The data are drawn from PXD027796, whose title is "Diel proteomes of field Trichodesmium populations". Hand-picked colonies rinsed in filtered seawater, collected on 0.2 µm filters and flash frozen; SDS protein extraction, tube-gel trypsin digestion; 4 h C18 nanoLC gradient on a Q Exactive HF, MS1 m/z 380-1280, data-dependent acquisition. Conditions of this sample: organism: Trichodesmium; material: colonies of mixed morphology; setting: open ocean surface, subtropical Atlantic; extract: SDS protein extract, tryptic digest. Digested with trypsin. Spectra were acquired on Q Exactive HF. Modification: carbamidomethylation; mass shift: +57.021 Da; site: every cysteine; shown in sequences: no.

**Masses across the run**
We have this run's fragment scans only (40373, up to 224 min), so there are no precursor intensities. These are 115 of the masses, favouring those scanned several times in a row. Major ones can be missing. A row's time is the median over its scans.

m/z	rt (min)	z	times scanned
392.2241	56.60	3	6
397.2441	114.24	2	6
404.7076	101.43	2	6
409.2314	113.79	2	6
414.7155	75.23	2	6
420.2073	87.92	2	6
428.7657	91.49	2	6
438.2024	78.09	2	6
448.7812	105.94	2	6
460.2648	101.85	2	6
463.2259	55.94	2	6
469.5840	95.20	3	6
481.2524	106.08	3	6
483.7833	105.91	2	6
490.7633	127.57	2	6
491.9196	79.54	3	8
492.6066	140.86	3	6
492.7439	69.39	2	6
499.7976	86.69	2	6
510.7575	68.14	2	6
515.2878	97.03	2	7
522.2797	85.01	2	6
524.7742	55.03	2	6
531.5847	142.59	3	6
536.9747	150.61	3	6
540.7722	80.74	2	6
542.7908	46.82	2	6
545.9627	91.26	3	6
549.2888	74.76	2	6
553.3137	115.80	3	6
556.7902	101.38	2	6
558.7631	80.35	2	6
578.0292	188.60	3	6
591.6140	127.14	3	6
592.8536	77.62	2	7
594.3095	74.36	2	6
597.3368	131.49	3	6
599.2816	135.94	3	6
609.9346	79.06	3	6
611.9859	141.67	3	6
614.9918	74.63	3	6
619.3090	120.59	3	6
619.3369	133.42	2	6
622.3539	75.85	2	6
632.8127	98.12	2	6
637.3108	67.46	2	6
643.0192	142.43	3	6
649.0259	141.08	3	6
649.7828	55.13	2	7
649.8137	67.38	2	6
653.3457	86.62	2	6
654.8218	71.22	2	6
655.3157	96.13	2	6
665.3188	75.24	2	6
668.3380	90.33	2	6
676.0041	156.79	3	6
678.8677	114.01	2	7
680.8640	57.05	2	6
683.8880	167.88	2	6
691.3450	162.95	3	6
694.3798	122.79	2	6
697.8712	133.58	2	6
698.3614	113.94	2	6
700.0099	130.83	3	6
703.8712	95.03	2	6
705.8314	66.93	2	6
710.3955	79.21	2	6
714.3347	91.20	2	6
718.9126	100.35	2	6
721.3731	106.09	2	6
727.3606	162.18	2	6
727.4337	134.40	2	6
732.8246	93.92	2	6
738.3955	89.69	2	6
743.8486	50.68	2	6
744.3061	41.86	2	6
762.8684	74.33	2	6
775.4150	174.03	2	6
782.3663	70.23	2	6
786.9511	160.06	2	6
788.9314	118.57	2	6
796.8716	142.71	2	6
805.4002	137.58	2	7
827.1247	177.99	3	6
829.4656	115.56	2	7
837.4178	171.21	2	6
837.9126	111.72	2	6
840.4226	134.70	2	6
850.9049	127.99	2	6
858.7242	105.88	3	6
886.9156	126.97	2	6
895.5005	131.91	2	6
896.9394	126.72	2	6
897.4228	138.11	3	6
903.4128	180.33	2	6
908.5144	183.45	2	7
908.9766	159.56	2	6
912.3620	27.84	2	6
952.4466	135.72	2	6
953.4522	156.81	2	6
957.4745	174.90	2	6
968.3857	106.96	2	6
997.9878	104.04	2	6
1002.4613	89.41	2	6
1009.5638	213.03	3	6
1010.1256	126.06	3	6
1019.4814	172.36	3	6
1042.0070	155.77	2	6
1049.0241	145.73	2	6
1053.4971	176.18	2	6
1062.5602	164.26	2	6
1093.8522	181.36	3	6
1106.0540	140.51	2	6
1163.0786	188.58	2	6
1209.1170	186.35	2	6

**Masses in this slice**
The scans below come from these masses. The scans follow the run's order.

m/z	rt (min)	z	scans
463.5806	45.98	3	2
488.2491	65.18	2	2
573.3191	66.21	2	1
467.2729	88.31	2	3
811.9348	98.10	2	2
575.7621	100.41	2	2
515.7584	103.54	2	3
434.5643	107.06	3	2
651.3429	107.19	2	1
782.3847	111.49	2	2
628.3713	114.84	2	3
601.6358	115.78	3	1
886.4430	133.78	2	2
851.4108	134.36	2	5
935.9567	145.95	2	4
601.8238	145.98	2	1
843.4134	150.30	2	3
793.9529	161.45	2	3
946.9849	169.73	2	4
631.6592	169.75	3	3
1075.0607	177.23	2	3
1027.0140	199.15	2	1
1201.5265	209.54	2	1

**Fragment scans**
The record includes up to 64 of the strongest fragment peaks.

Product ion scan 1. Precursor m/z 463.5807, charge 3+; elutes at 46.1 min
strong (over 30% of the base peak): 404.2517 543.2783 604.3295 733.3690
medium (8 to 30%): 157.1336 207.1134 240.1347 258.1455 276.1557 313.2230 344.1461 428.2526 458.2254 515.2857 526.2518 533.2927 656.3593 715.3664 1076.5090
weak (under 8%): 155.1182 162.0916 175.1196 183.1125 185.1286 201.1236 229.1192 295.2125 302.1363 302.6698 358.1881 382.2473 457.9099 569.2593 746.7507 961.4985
Ranked matches:
#1 KAVEN[Deamidated]LEAEKEK: 0.98
Ion assignments: 183.1125 = b2-NH3, 201.1236 = int(VE-CO), 229.1192 = int(VE), 258.1455 = y2-H2O, 276.1557 = y2, 302.6698 = y5^2, 344.1461 = int(VEN[Deamidated]), 358.1881 = y6-H2O^2, 404.2517 = y3, 428.2526 = b4, 457.9099 = p-NH3^3, 458.2254 = int(EAEK), 515.2857 = y4-H2O, 526.2518 = b5-NH3, 533.2927 = y4, 543.2783 = b5, 604.3295 = y5, 656.3593 = b6, 715.3664 = y6-H2O, 733.3690 = y6, 961.4985 = y8

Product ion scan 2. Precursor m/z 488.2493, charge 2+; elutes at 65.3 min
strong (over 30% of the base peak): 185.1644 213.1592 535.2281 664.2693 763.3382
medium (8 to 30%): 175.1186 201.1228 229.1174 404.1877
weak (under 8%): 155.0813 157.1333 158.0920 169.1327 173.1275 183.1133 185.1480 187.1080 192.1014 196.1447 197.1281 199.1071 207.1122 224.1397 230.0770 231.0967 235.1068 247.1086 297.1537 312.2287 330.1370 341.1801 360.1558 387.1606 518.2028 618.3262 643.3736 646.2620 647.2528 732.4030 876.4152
Ranked matches:
#1 VIVEMGGDR: 0.99
Ion assignments: 158.0920 = y1-NH3, 175.1186 = y1, 185.1644 = a2, 201.1228 = int(VE-CO), 213.1592 = b2, 229.1174 = int(VE), 230.0770 = int(GGD), 312.2287 = b3, 330.1370 = y3-NH3, 360.1558 = int(VEM), 387.1606 = y4-NH3, 404.1877 = y4, 518.2028 = y5-NH3, 535.2281 = y5, 646.2620 = y6-H2O, 664.2693 = y6, 763.3382 = y7, 876.4152 = y8

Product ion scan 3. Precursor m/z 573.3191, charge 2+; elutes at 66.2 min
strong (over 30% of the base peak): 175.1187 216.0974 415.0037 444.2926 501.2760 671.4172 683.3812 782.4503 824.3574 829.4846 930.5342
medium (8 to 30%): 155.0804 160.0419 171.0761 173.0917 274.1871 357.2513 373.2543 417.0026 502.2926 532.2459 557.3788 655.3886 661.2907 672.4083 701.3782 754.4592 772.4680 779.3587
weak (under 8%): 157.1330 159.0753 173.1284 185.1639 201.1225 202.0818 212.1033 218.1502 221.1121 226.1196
Ranked matches:
#1 SGATGTNLAVVR: 0.99
Ion assignments: 155.0804 = int(AT-H2O), 159.0753 = int(TG), 173.0917 = int(AT), 175.1187 = y1, 216.0974 = b3, 274.1871 = y2, 373.2543 = y3, 444.2926 = y4, 557.3788 = y5, 671.4172 = y6, 754.4592 = y7-H2O, 772.4680 = y7, 829.4846 = y8, 930.5342 = y9

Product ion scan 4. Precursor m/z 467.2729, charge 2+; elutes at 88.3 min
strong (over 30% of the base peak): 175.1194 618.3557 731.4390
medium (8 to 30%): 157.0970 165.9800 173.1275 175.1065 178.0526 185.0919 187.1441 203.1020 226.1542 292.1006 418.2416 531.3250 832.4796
Ranked matches:
#1 TTLSLSGVR: 0.99
Ion assignments: 157.0970 = int(GV), 175.1065 = a2, 175.1194 = y1, 185.0919 = b2-H2O, 203.1020 = b2, 418.2416 = y4, 531.3250 = y5, 618.3557 = y6, 731.4390 = y7, 832.4796 = y8

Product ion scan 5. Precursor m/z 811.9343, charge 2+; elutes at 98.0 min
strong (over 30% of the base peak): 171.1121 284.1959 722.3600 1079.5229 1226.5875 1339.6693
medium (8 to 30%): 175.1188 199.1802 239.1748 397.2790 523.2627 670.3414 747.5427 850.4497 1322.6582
Ranked matches:
#1 AVILFNDKAQGYQR: 0.99
Ion assignments: 171.1121 = b2, 175.1188 = y1, 284.1959 = b3, 397.2790 = b4, 523.2627 = y4, 670.3414 = y11^2, 722.3600 = y6, 850.4497 = y7, 1079.5229 = y9, 1226.5875 = y10, 1322.6582 = y11-NH3, 1339.6693 = y11

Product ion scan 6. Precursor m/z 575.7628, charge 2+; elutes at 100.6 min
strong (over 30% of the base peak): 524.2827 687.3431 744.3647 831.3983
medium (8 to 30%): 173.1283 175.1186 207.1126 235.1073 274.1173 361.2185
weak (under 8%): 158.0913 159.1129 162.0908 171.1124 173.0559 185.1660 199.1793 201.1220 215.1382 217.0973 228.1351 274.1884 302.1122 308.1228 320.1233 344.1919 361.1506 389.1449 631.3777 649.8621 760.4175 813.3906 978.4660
Ranked matches:
#1 GDFSGYYSVR: 0.99
Ion assignments: 158.0913 = y1-NH3, 173.0559 = b2, 175.1186 = y1, 207.1126 = int(FS-CO), 217.0973 = int(FS-H2O), 235.1073 = int(FS), 274.1884 = y2, 302.1122 = b3-H2O, 308.1228 = int(SGY), 320.1233 = b3, 344.1919 = y3-NH3, 361.2185 = y3, 389.1449 = b4-H2O, 524.2827 = y4, 687.3431 = y5, 744.3647 = y6, 813.3906 = y7-H2O, 831.3983 = y7, 978.4660 = y8

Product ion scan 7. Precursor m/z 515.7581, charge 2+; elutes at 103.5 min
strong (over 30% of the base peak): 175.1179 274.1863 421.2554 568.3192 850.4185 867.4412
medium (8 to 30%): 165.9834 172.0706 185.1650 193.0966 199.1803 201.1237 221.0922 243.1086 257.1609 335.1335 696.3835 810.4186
Ranked matches:
#1 YGNQFFVR: 0.99
Ion assignments: 172.0706 = int(GN), 175.1179 = y1, 193.0966 = a2, 221.0922 = b2, 243.1086 = int(NQ), 257.1609 = y2-NH3, 274.1863 = y2, 335.1335 = b3, 421.2554 = y3, 568.3192 = y4, 696.3835 = y5, 810.4186 = y6, 850.4185 = y7-NH3, 867.4412 = y7

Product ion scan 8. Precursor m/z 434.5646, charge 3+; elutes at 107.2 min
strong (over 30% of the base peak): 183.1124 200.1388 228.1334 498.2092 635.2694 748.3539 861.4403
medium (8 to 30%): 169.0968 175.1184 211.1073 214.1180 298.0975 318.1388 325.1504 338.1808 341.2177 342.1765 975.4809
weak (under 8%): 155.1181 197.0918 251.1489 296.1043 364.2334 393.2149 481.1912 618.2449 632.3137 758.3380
Ranked matches:
#1 VNLNLIHCYR: 0.99
Ion assignments: 175.1184 = y1, 197.0918 = b2-NH3, 200.1388 = int(NL-CO), 214.1180 = b2, 228.1334 = int(NL), 251.1489 = int(IH), 298.0975 = int(HC), 318.1388 = y4^2, 338.1808 = y2, 341.2177 = int(LNL), 342.1765 = int(NLN), 364.2334 = int(LIH), 498.2092 = y3, 618.2449 = y4-NH3, 635.2694 = y4, 748.3539 = y5, 861.4403 = y6, 975.4809 = y7

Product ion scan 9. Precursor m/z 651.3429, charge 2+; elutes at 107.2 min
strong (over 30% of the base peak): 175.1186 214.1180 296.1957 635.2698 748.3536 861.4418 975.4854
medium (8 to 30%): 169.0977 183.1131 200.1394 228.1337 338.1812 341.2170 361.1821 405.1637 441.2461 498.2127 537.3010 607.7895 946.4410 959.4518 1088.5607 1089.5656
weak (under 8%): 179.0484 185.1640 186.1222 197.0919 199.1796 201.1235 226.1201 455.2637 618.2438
Same neutral mass as scan 8, in a different charge state and at about the same time. Recurring here: scan 8's b2, y1, y2, y3, y4, y5, y6 and y7.
Ranked matches:
#1 VNLNLIHCYR: 0.99
Ion assignments: 175.1186 = y1, 186.1222 = a2, 197.0919 = b2-NH3, 200.1394 = int(NL-CO), 214.1180 = b2, 228.1337 = int(NL), 338.1812 = y2, 341.2170 = int(LNL), 441.2461 = b4, 455.2637 = int(NLNL), 498.2127 = y3, 537.3010 = b5-NH3, 618.2438 = y4-NH3, 635.2698 = y4, 748.3536 = y5, 861.4418 = y6, 975.4854 = y7, 1088.5607 = y8, 1089.5656 = y8+i

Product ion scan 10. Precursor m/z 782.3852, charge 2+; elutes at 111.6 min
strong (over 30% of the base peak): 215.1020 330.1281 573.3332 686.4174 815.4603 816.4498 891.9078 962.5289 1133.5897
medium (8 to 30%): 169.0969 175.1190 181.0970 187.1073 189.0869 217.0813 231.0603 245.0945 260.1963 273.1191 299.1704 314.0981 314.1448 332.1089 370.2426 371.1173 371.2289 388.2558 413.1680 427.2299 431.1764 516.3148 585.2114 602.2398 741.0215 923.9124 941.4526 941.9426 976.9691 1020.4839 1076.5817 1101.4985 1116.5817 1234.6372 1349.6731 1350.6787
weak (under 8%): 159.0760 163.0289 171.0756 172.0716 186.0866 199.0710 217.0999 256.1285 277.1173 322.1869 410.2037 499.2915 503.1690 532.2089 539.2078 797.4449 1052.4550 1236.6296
Ranked matches:
#1 VDN[Deamidated]TGNFELGQQIK: 0.99
Ion assignments: 159.0760 = int(TG), 172.0716 = int(GN), 186.0866 = int(GQ), 187.1073 = a2, 189.0869 = int(N[Deamidated]T-CO), 199.0710 = int(N[Deamidated]T-H2O), 215.1020 = b2, 217.0813 = int(N[Deamidated]T), 231.0603 = int(DN[Deamidated]), 260.1963 = y2, 273.1191 = int(TGN), 277.1173 = int(FE), 299.1704 = int(LGQ), 314.0981 = int(DN[Deamidated]T-H2O), 314.1448 = int(GQQ), 330.1281 = b3, 332.1089 = int(DN[Deamidated]T), 370.2426 = y3-H2O, 371.2289 = y3-NH3, 388.2558 = y3, 413.1680 = b4-H2O, 427.2299 = int(LGQQ), 431.1764 = b4, 499.2915 = y4-NH3, 516.3148 = y4, 573.3332 = y5, 585.2114 = b6-NH3, 602.2398 = b6, 686.4174 = y6, 797.4449 = y7-H2O, 815.4603 = y7, 962.5289 = y8, 1076.5817 = y9, 1133.5897 = y10, 1234.6372 = y11, 1349.6731 = y12

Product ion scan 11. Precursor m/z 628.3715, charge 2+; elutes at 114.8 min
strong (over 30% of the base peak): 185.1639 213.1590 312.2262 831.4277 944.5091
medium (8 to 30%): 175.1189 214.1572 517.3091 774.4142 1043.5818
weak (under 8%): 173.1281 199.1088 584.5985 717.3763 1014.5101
Ranked matches:
#1 VLVLGGAEGATLR: 0.99
Ion assignments: 175.1189 = y1, 185.1639 = a2, 213.1590 = b2, 312.2262 = b3, 517.3091 = y5, 717.3763 = y7, 774.4142 = y8, 831.4277 = y9, 944.5091 = y10, 1043.5818 = y11

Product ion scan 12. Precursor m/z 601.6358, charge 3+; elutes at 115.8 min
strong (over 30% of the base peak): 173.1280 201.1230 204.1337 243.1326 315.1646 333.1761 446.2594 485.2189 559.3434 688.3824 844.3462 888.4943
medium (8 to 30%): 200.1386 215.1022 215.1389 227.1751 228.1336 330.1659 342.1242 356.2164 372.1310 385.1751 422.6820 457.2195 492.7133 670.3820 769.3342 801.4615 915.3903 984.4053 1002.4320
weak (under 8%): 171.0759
Ranked matches:
#1 M[Oxidation]SHISTGGGASLELLEGK: 0.98
Ion assignments: 171.0759 = b2-CH4SO, 173.1280 = int(IS-CO), 201.1230 = int(IS), 204.1337 = y2, 215.1389 = int(LE-CO), 227.1751 = int(LL), 243.1326 = int(LE), 315.1646 = y3-H2O, 330.1659 = int(SLE), 333.1761 = y3, 356.2164 = int(LEL), 372.1310 = b3, 385.1751 = b8-H2O^2, 422.6820 = b9^2, 446.2594 = y4, 457.2195 = a4, 485.2189 = b4, 492.7133 = b11-H2O^2, 559.3434 = y5, 670.3820 = y6-H2O, 688.3824 = y6, 769.3342 = b8-H2O, 801.4615 = y7, 844.3462 = b9, 888.4943 = y8, 915.3903 = b10, 984.4053 = b11-H2O, 1002.4320 = b11

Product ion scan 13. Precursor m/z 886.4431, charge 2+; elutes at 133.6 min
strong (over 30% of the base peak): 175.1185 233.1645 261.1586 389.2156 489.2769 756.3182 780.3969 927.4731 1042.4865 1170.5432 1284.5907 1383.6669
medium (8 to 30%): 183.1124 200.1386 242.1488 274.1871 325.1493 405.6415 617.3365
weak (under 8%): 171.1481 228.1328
Ranked matches:
#1 FIQVNQDFYQSQVR: 0.99
Ion assignments: 175.1185 = y1, 200.1386 = int(QV-CO), 228.1328 = int(QV), 233.1645 = a2, 242.1488 = int(IQ), 261.1586 = b2, 274.1871 = y2, 389.2156 = b3, 489.2769 = y4, 617.3365 = y5, 780.3969 = y6, 927.4731 = y7, 1042.4865 = y8, 1170.5432 = y9, 1284.5907 = y10, 1383.6669 = y11

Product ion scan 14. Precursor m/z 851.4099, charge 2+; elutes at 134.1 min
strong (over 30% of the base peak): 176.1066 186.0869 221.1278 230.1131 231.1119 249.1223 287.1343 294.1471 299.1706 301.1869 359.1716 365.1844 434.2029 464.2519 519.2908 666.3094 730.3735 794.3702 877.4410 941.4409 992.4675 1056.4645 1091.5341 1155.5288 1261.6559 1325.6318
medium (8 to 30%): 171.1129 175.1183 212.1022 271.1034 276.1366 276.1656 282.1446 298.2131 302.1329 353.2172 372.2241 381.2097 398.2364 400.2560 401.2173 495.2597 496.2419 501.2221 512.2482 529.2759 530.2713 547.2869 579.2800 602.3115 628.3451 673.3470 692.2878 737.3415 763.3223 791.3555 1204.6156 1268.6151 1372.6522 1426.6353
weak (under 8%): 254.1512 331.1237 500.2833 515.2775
Ranked matches:
#1 FTQGLVDFGASDVAM[Oxidation]K: 0.99
Ion assignments: 171.1129 = int(GL), 186.0869 = int(QG), 212.1022 = int(TQ-H2O), 221.1278 = a2, 230.1131 = int(TQ), 231.1119 = b2-H2O, 249.1223 = b2, 276.1366 = y2-H2O, 287.1343 = int(TQG), 294.1471 = y2, 299.1706 = int(QGL), 301.1869 = y3-CH4SO, 302.1329 = int(SDV), 331.1237 = int(GASD), 359.1716 = b3-H2O, 365.1844 = y3, 398.2364 = int(QGLV), 400.2560 = y4-CH4SO, 434.2029 = b4, 464.2519 = y4, 515.2775 = y5-CH4SO, 519.2908 = a5, 529.2759 = b5-H2O, 547.2869 = b5, 579.2800 = y5, 602.3115 = y6-CH4SO, 628.3451 = b6-H2O, 666.3094 = y6, 673.3470 = y7-CH4SO, 730.3735 = y8-CH4SO, 737.3415 = y7, 794.3702 = y8, 877.4410 = y9-CH4SO, 941.4409 = y9, 992.4675 = y10-CH4SO, 1056.4645 = y10, 1091.5341 = y11-CH4SO, 1155.5288 = y11, 1204.6156 = y12-CH4SO, 1268.6151 = y12, 1325.6318 = y13

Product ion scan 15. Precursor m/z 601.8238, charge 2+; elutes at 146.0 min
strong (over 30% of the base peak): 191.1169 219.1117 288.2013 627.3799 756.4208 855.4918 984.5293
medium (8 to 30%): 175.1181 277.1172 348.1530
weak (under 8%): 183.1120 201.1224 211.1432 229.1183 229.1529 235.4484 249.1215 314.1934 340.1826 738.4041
Ranked matches:
#1 AFEVEPLELR: 0.99
Ion assignments: 175.1181 = y1, 191.1169 = a2, 201.1224 = int(EV-CO), 211.1432 = int(PL), 219.1117 = b2, 229.1183 = int(EV), 249.1215 = int(FE-CO), 277.1172 = int(FE), 288.2013 = y2, 314.1934 = y5^2, 340.1826 = int(EPL), 348.1530 = b3, 627.3799 = y5, 738.4041 = y6-H2O, 756.4208 = y6, 855.4918 = y7, 984.5293 = y8

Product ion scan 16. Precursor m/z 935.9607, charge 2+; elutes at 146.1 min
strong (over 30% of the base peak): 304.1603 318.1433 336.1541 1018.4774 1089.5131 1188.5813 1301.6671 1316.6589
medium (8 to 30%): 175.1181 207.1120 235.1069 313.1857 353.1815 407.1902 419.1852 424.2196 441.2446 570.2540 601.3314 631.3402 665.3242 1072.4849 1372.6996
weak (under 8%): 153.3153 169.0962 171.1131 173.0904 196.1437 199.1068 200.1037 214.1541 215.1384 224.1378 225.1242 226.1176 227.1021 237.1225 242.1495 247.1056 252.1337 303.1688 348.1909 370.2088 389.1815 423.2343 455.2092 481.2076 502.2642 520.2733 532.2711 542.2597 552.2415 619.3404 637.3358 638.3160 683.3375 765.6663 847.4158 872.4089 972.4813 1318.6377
Ranked matches:
#1 YATYALVAGNTDVLDER: 0.99
Ion assignments: 171.1131 = int(VA), 173.0904 = int(AT), 175.1181 = y1, 207.1120 = a2, 235.1069 = b2, 304.1603 = y2, 318.1433 = b3-H2O, 336.1541 = b3, 348.1909 = int(YAL), 407.1902 = int(ATYA), 419.1852 = y3, 481.2076 = b4-H2O, 532.2711 = y4, 542.2597 = a5, 552.2415 = b5-H2O, 570.2540 = b5, 631.3402 = y5, 665.3242 = b6-H2O, 683.3375 = b6, 847.4158 = y7, 1018.4774 = y9, 1072.4849 = y10-NH3, 1089.5131 = y10, 1188.5813 = y11, 1301.6671 = y12, 1372.6996 = y13

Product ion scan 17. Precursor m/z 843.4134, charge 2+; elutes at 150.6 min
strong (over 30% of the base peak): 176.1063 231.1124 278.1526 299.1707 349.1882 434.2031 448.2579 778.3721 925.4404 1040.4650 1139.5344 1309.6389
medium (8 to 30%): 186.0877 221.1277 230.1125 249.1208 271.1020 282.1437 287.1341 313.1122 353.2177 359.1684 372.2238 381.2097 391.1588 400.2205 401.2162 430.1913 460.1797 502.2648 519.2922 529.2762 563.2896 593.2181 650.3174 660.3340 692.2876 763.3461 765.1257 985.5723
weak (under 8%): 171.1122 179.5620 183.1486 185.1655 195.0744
Relative to scan 14, the neutral mass is about 15.99 Da lighter. Shared peaks include that scan's b2 and b4. Moved by the same mass: scan 14's y2 to 278.1526, y3 to 349.1882, y4 to 448.2579, y5 to 563.2896, y6 to 650.3174.
Ranked matches:
#1 FTQGLVDFGASDVAMK: 0.99
Ion assignments: 171.1122 = int(GL), 186.0877 = int(QG), 221.1277 = a2, 230.1125 = int(TQ), 231.1124 = b2-H2O, 249.1208 = b2, 278.1526 = y2, 287.1341 = int(TQG), 299.1707 = int(QGL), 349.1882 = y3, 359.1684 = b3-H2O, 391.1588 = int(DFGA), 400.2205 = int(TQGL), 434.2031 = b4, 448.2579 = y4, 529.2762 = b5-H2O, 563.2896 = y5, 650.3174 = y6, 778.3721 = y8, 925.4404 = y9, 1040.4650 = y10, 1139.5344 = y11, 1309.6389 = y13

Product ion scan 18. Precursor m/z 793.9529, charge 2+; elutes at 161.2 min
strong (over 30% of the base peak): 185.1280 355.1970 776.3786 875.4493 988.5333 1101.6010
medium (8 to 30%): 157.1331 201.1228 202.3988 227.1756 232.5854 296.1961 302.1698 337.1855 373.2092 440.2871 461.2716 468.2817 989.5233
Ranked matches:
#1 LATSIILVAEDNSLK: 0.99
Ion assignments: 157.1331 = a2, 185.1280 = b2, 201.1228 = int(SI), 227.1756 = int(II), 302.1698 = int(TSI), 355.1970 = b4-H2O, 373.2092 = b4, 461.2716 = y4, 468.2817 = b5-H2O, 776.3786 = y7, 875.4493 = y8, 988.5333 = y9, 1101.6010 = y10

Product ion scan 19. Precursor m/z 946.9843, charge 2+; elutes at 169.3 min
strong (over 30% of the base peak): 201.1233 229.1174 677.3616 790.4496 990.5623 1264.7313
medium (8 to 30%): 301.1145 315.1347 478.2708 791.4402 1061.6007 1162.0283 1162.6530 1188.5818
Ranked matches:
#1 DIAGDGTTTATVLAQSMIK: 0.90
Ion assignments: 201.1233 = a2, 229.1174 = b2, 301.1145 = int(AGDG), 478.2708 = y4, 677.3616 = y6, 790.4496 = y7, 990.5623 = y9, 1061.6007 = y10, 1162.6530 = y11

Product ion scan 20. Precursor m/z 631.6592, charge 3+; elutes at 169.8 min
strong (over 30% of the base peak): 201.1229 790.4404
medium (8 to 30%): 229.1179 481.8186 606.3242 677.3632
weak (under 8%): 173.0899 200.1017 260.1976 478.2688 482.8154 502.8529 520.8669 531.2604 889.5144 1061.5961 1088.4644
Same neutral mass as scan 19, at another charge and at about the same time. Recurring here: that scan's b2, y4, y6, y7 and y10.
Ranked matches:
#1 DIAGDGTTTATVLAQSMIK: 0.90
Ion assignments: 173.0899 = int(TA), 200.1017 = int(AQ), 201.1229 = a2, 229.1179 = b2, 260.1976 = y2, 478.2688 = y4, 606.3242 = y5, 677.3632 = y6, 790.4404 = y7, 889.5144 = y8, 1061.5961 = y10

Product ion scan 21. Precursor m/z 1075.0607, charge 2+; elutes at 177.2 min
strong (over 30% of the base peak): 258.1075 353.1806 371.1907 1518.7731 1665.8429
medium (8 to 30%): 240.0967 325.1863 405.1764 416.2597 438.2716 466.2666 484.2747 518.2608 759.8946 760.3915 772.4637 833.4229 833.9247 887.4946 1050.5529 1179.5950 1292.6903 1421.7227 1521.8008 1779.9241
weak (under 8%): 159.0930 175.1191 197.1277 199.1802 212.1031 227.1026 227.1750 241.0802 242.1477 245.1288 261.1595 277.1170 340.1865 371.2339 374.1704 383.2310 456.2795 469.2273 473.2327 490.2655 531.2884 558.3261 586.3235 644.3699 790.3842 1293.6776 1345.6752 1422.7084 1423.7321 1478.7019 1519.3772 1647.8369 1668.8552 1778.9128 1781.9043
Ranked matches:
#1 EQLIFPEIEYDKIDQIR: 0.99
Ion assignments: 175.1191 = y1, 199.1802 = int(LI-CO), 227.1026 = int(PE), 227.1750 = int(LI), 240.0967 = b2-H2O, 241.0802 = b2-NH3, 242.1477 = int(QL), 245.1288 = int(FP), 258.1075 = b2, 261.1595 = int(IF), 340.1865 = int(PEI), 353.1806 = b3-H2O, 371.1907 = b3, 374.1704 = int(FPE), 416.2597 = y3, 456.2795 = a4, 466.2666 = b4-H2O, 469.2273 = int(PEIE), 484.2747 = b4, 531.2884 = y4, 644.3699 = y5, 759.8946 = y12^2, 760.3915 = y12^2+i, 772.4637 = y6, 833.4229 = y13^2, 833.9247 = y13^2+i, 887.4946 = y7, 1050.5529 = y8, 1179.5950 = y9, 1292.6903 = y10, 1421.7227 = y11, 1518.7731 = y12, 1647.8369 = y13-H2O, 1665.8429 = y13, 1778.9128 = y14, 1779.9241 = y14+i

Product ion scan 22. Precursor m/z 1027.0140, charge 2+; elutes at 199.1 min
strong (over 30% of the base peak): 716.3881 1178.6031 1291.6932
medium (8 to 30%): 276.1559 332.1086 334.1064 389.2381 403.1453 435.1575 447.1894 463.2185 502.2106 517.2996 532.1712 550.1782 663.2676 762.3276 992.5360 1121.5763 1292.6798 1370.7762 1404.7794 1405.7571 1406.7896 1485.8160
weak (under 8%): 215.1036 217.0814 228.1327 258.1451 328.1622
Ranked matches:
#1 VDTDAM[Oxidation]LIGEYIAQQLEK: 0.99
Ion assignments: 215.1036 = b2, 217.0814 = int(DT), 258.1451 = y2-H2O, 276.1559 = y2, 328.1622 = int(AQQ), 332.1086 = int(DTD), 334.1064 = int(DAM[Oxidation]), 389.2381 = y3, 403.1453 = int(DTDA), 447.1894 = int(DAM[Oxidation]L), 463.2185 = int(IGEY), 502.2106 = b5, 517.2996 = y4, 716.3881 = y6, 762.3276 = b7, 992.5360 = y8, 1121.5763 = y9, 1178.6031 = y10, 1291.6932 = y11, 1404.7794 = y12

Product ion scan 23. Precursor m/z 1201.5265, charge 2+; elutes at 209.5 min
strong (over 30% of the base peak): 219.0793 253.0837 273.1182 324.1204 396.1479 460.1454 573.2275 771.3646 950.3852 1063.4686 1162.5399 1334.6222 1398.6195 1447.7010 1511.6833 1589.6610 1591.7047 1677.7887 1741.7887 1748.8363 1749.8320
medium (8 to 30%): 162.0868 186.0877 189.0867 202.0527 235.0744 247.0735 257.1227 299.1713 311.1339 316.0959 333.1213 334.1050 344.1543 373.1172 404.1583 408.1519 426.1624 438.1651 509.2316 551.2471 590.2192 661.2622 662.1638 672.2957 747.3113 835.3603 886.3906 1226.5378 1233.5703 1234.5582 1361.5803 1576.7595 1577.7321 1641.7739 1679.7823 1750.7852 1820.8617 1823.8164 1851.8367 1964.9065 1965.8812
Ranked matches:
#1 DMSGQAATELTAYLDYVINAM[Oxidation]S with a sodium ion in place of a proton (+21.982 Da) (unlocalised): 0.90
Ion assignments: 189.0867 = y2-CH4SO, 219.0793 = a2, 235.0744 = y2-H2O, 247.0735 = b2, 253.0837 = y2, 257.1227 = int(GQA), 273.1182 = int(SGQ), 299.1713 = int(INA), 316.0959 = b3-H2O, 324.1204 = y3, 333.1213 = int(NAM[Oxidation]), 334.1050 = b3, 344.1543 = int(SGQA), 373.1172 = b4-H2O, 404.1583 = int(MSGQ), 438.1651 = y4, 551.2471 = y5, 590.2192 = b6, 661.2622 = b7, 886.3906 = y8-CH4SO, 950.3852 = y8, 1063.4686 = y9, 1162.5399 = y10-CH4SO, 1226.5378 = y10, 1233.5703 = y11-CH4SO, 1334.6222 = y12-CH4SO, 1398.6195 = y12, 1447.7010 = y13-CH4SO, 1511.6833 = y13, 1589.6610 = b15, 1677.7887 = y15-CH4SO, 1741.7887 = y15, 1748.8363 = y16-CH4SO, 1749.8320 = y16-CH4SO+i, 1964.9065 = b18

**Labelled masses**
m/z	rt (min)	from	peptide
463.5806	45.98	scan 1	KAVEN[Deamidated]LEAEKEK
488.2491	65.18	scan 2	VIVEMGGDR
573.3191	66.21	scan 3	SGATGTNLAVVR
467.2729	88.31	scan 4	TTLSLSGVR
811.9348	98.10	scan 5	AVILFNDKAQGYQR
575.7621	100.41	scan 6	GDFSGYYSVR
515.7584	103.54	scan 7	YGNQFFVR
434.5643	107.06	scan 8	VNLNLIHCYR
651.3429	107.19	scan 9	VNLNLIHCYR
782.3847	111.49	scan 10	VDN[Deamidated]TGNFELGQQIK
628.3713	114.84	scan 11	VLVLGGAEGATLR
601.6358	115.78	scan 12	M[Oxidation]SHISTGGGASLELLEGK
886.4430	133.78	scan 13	FIQVNQDFYQSQVR
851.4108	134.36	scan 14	FTQGLVDFGASDVAM[Oxidation]K
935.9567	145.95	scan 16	YATYALVAGNTDVLDER
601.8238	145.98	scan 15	AFEVEPLELR
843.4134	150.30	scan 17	FTQGLVDFGASDVAMK
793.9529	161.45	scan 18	LATSIILVAEDNSLK
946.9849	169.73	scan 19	DIAGDGTTTATVLAQSMIK
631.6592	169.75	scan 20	DIAGDGTTTATVLAQSMIK
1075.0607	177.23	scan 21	EQLIFPEIEYDKIDQIR
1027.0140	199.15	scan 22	VDTDAM[Oxidation]LIGEYIAQQLEK
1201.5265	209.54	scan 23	DMSGQAATELTAYLDYVINAM[Oxidation]S and a sodium ion in place of a proton (+21.982 Da), position not fixed by the fragments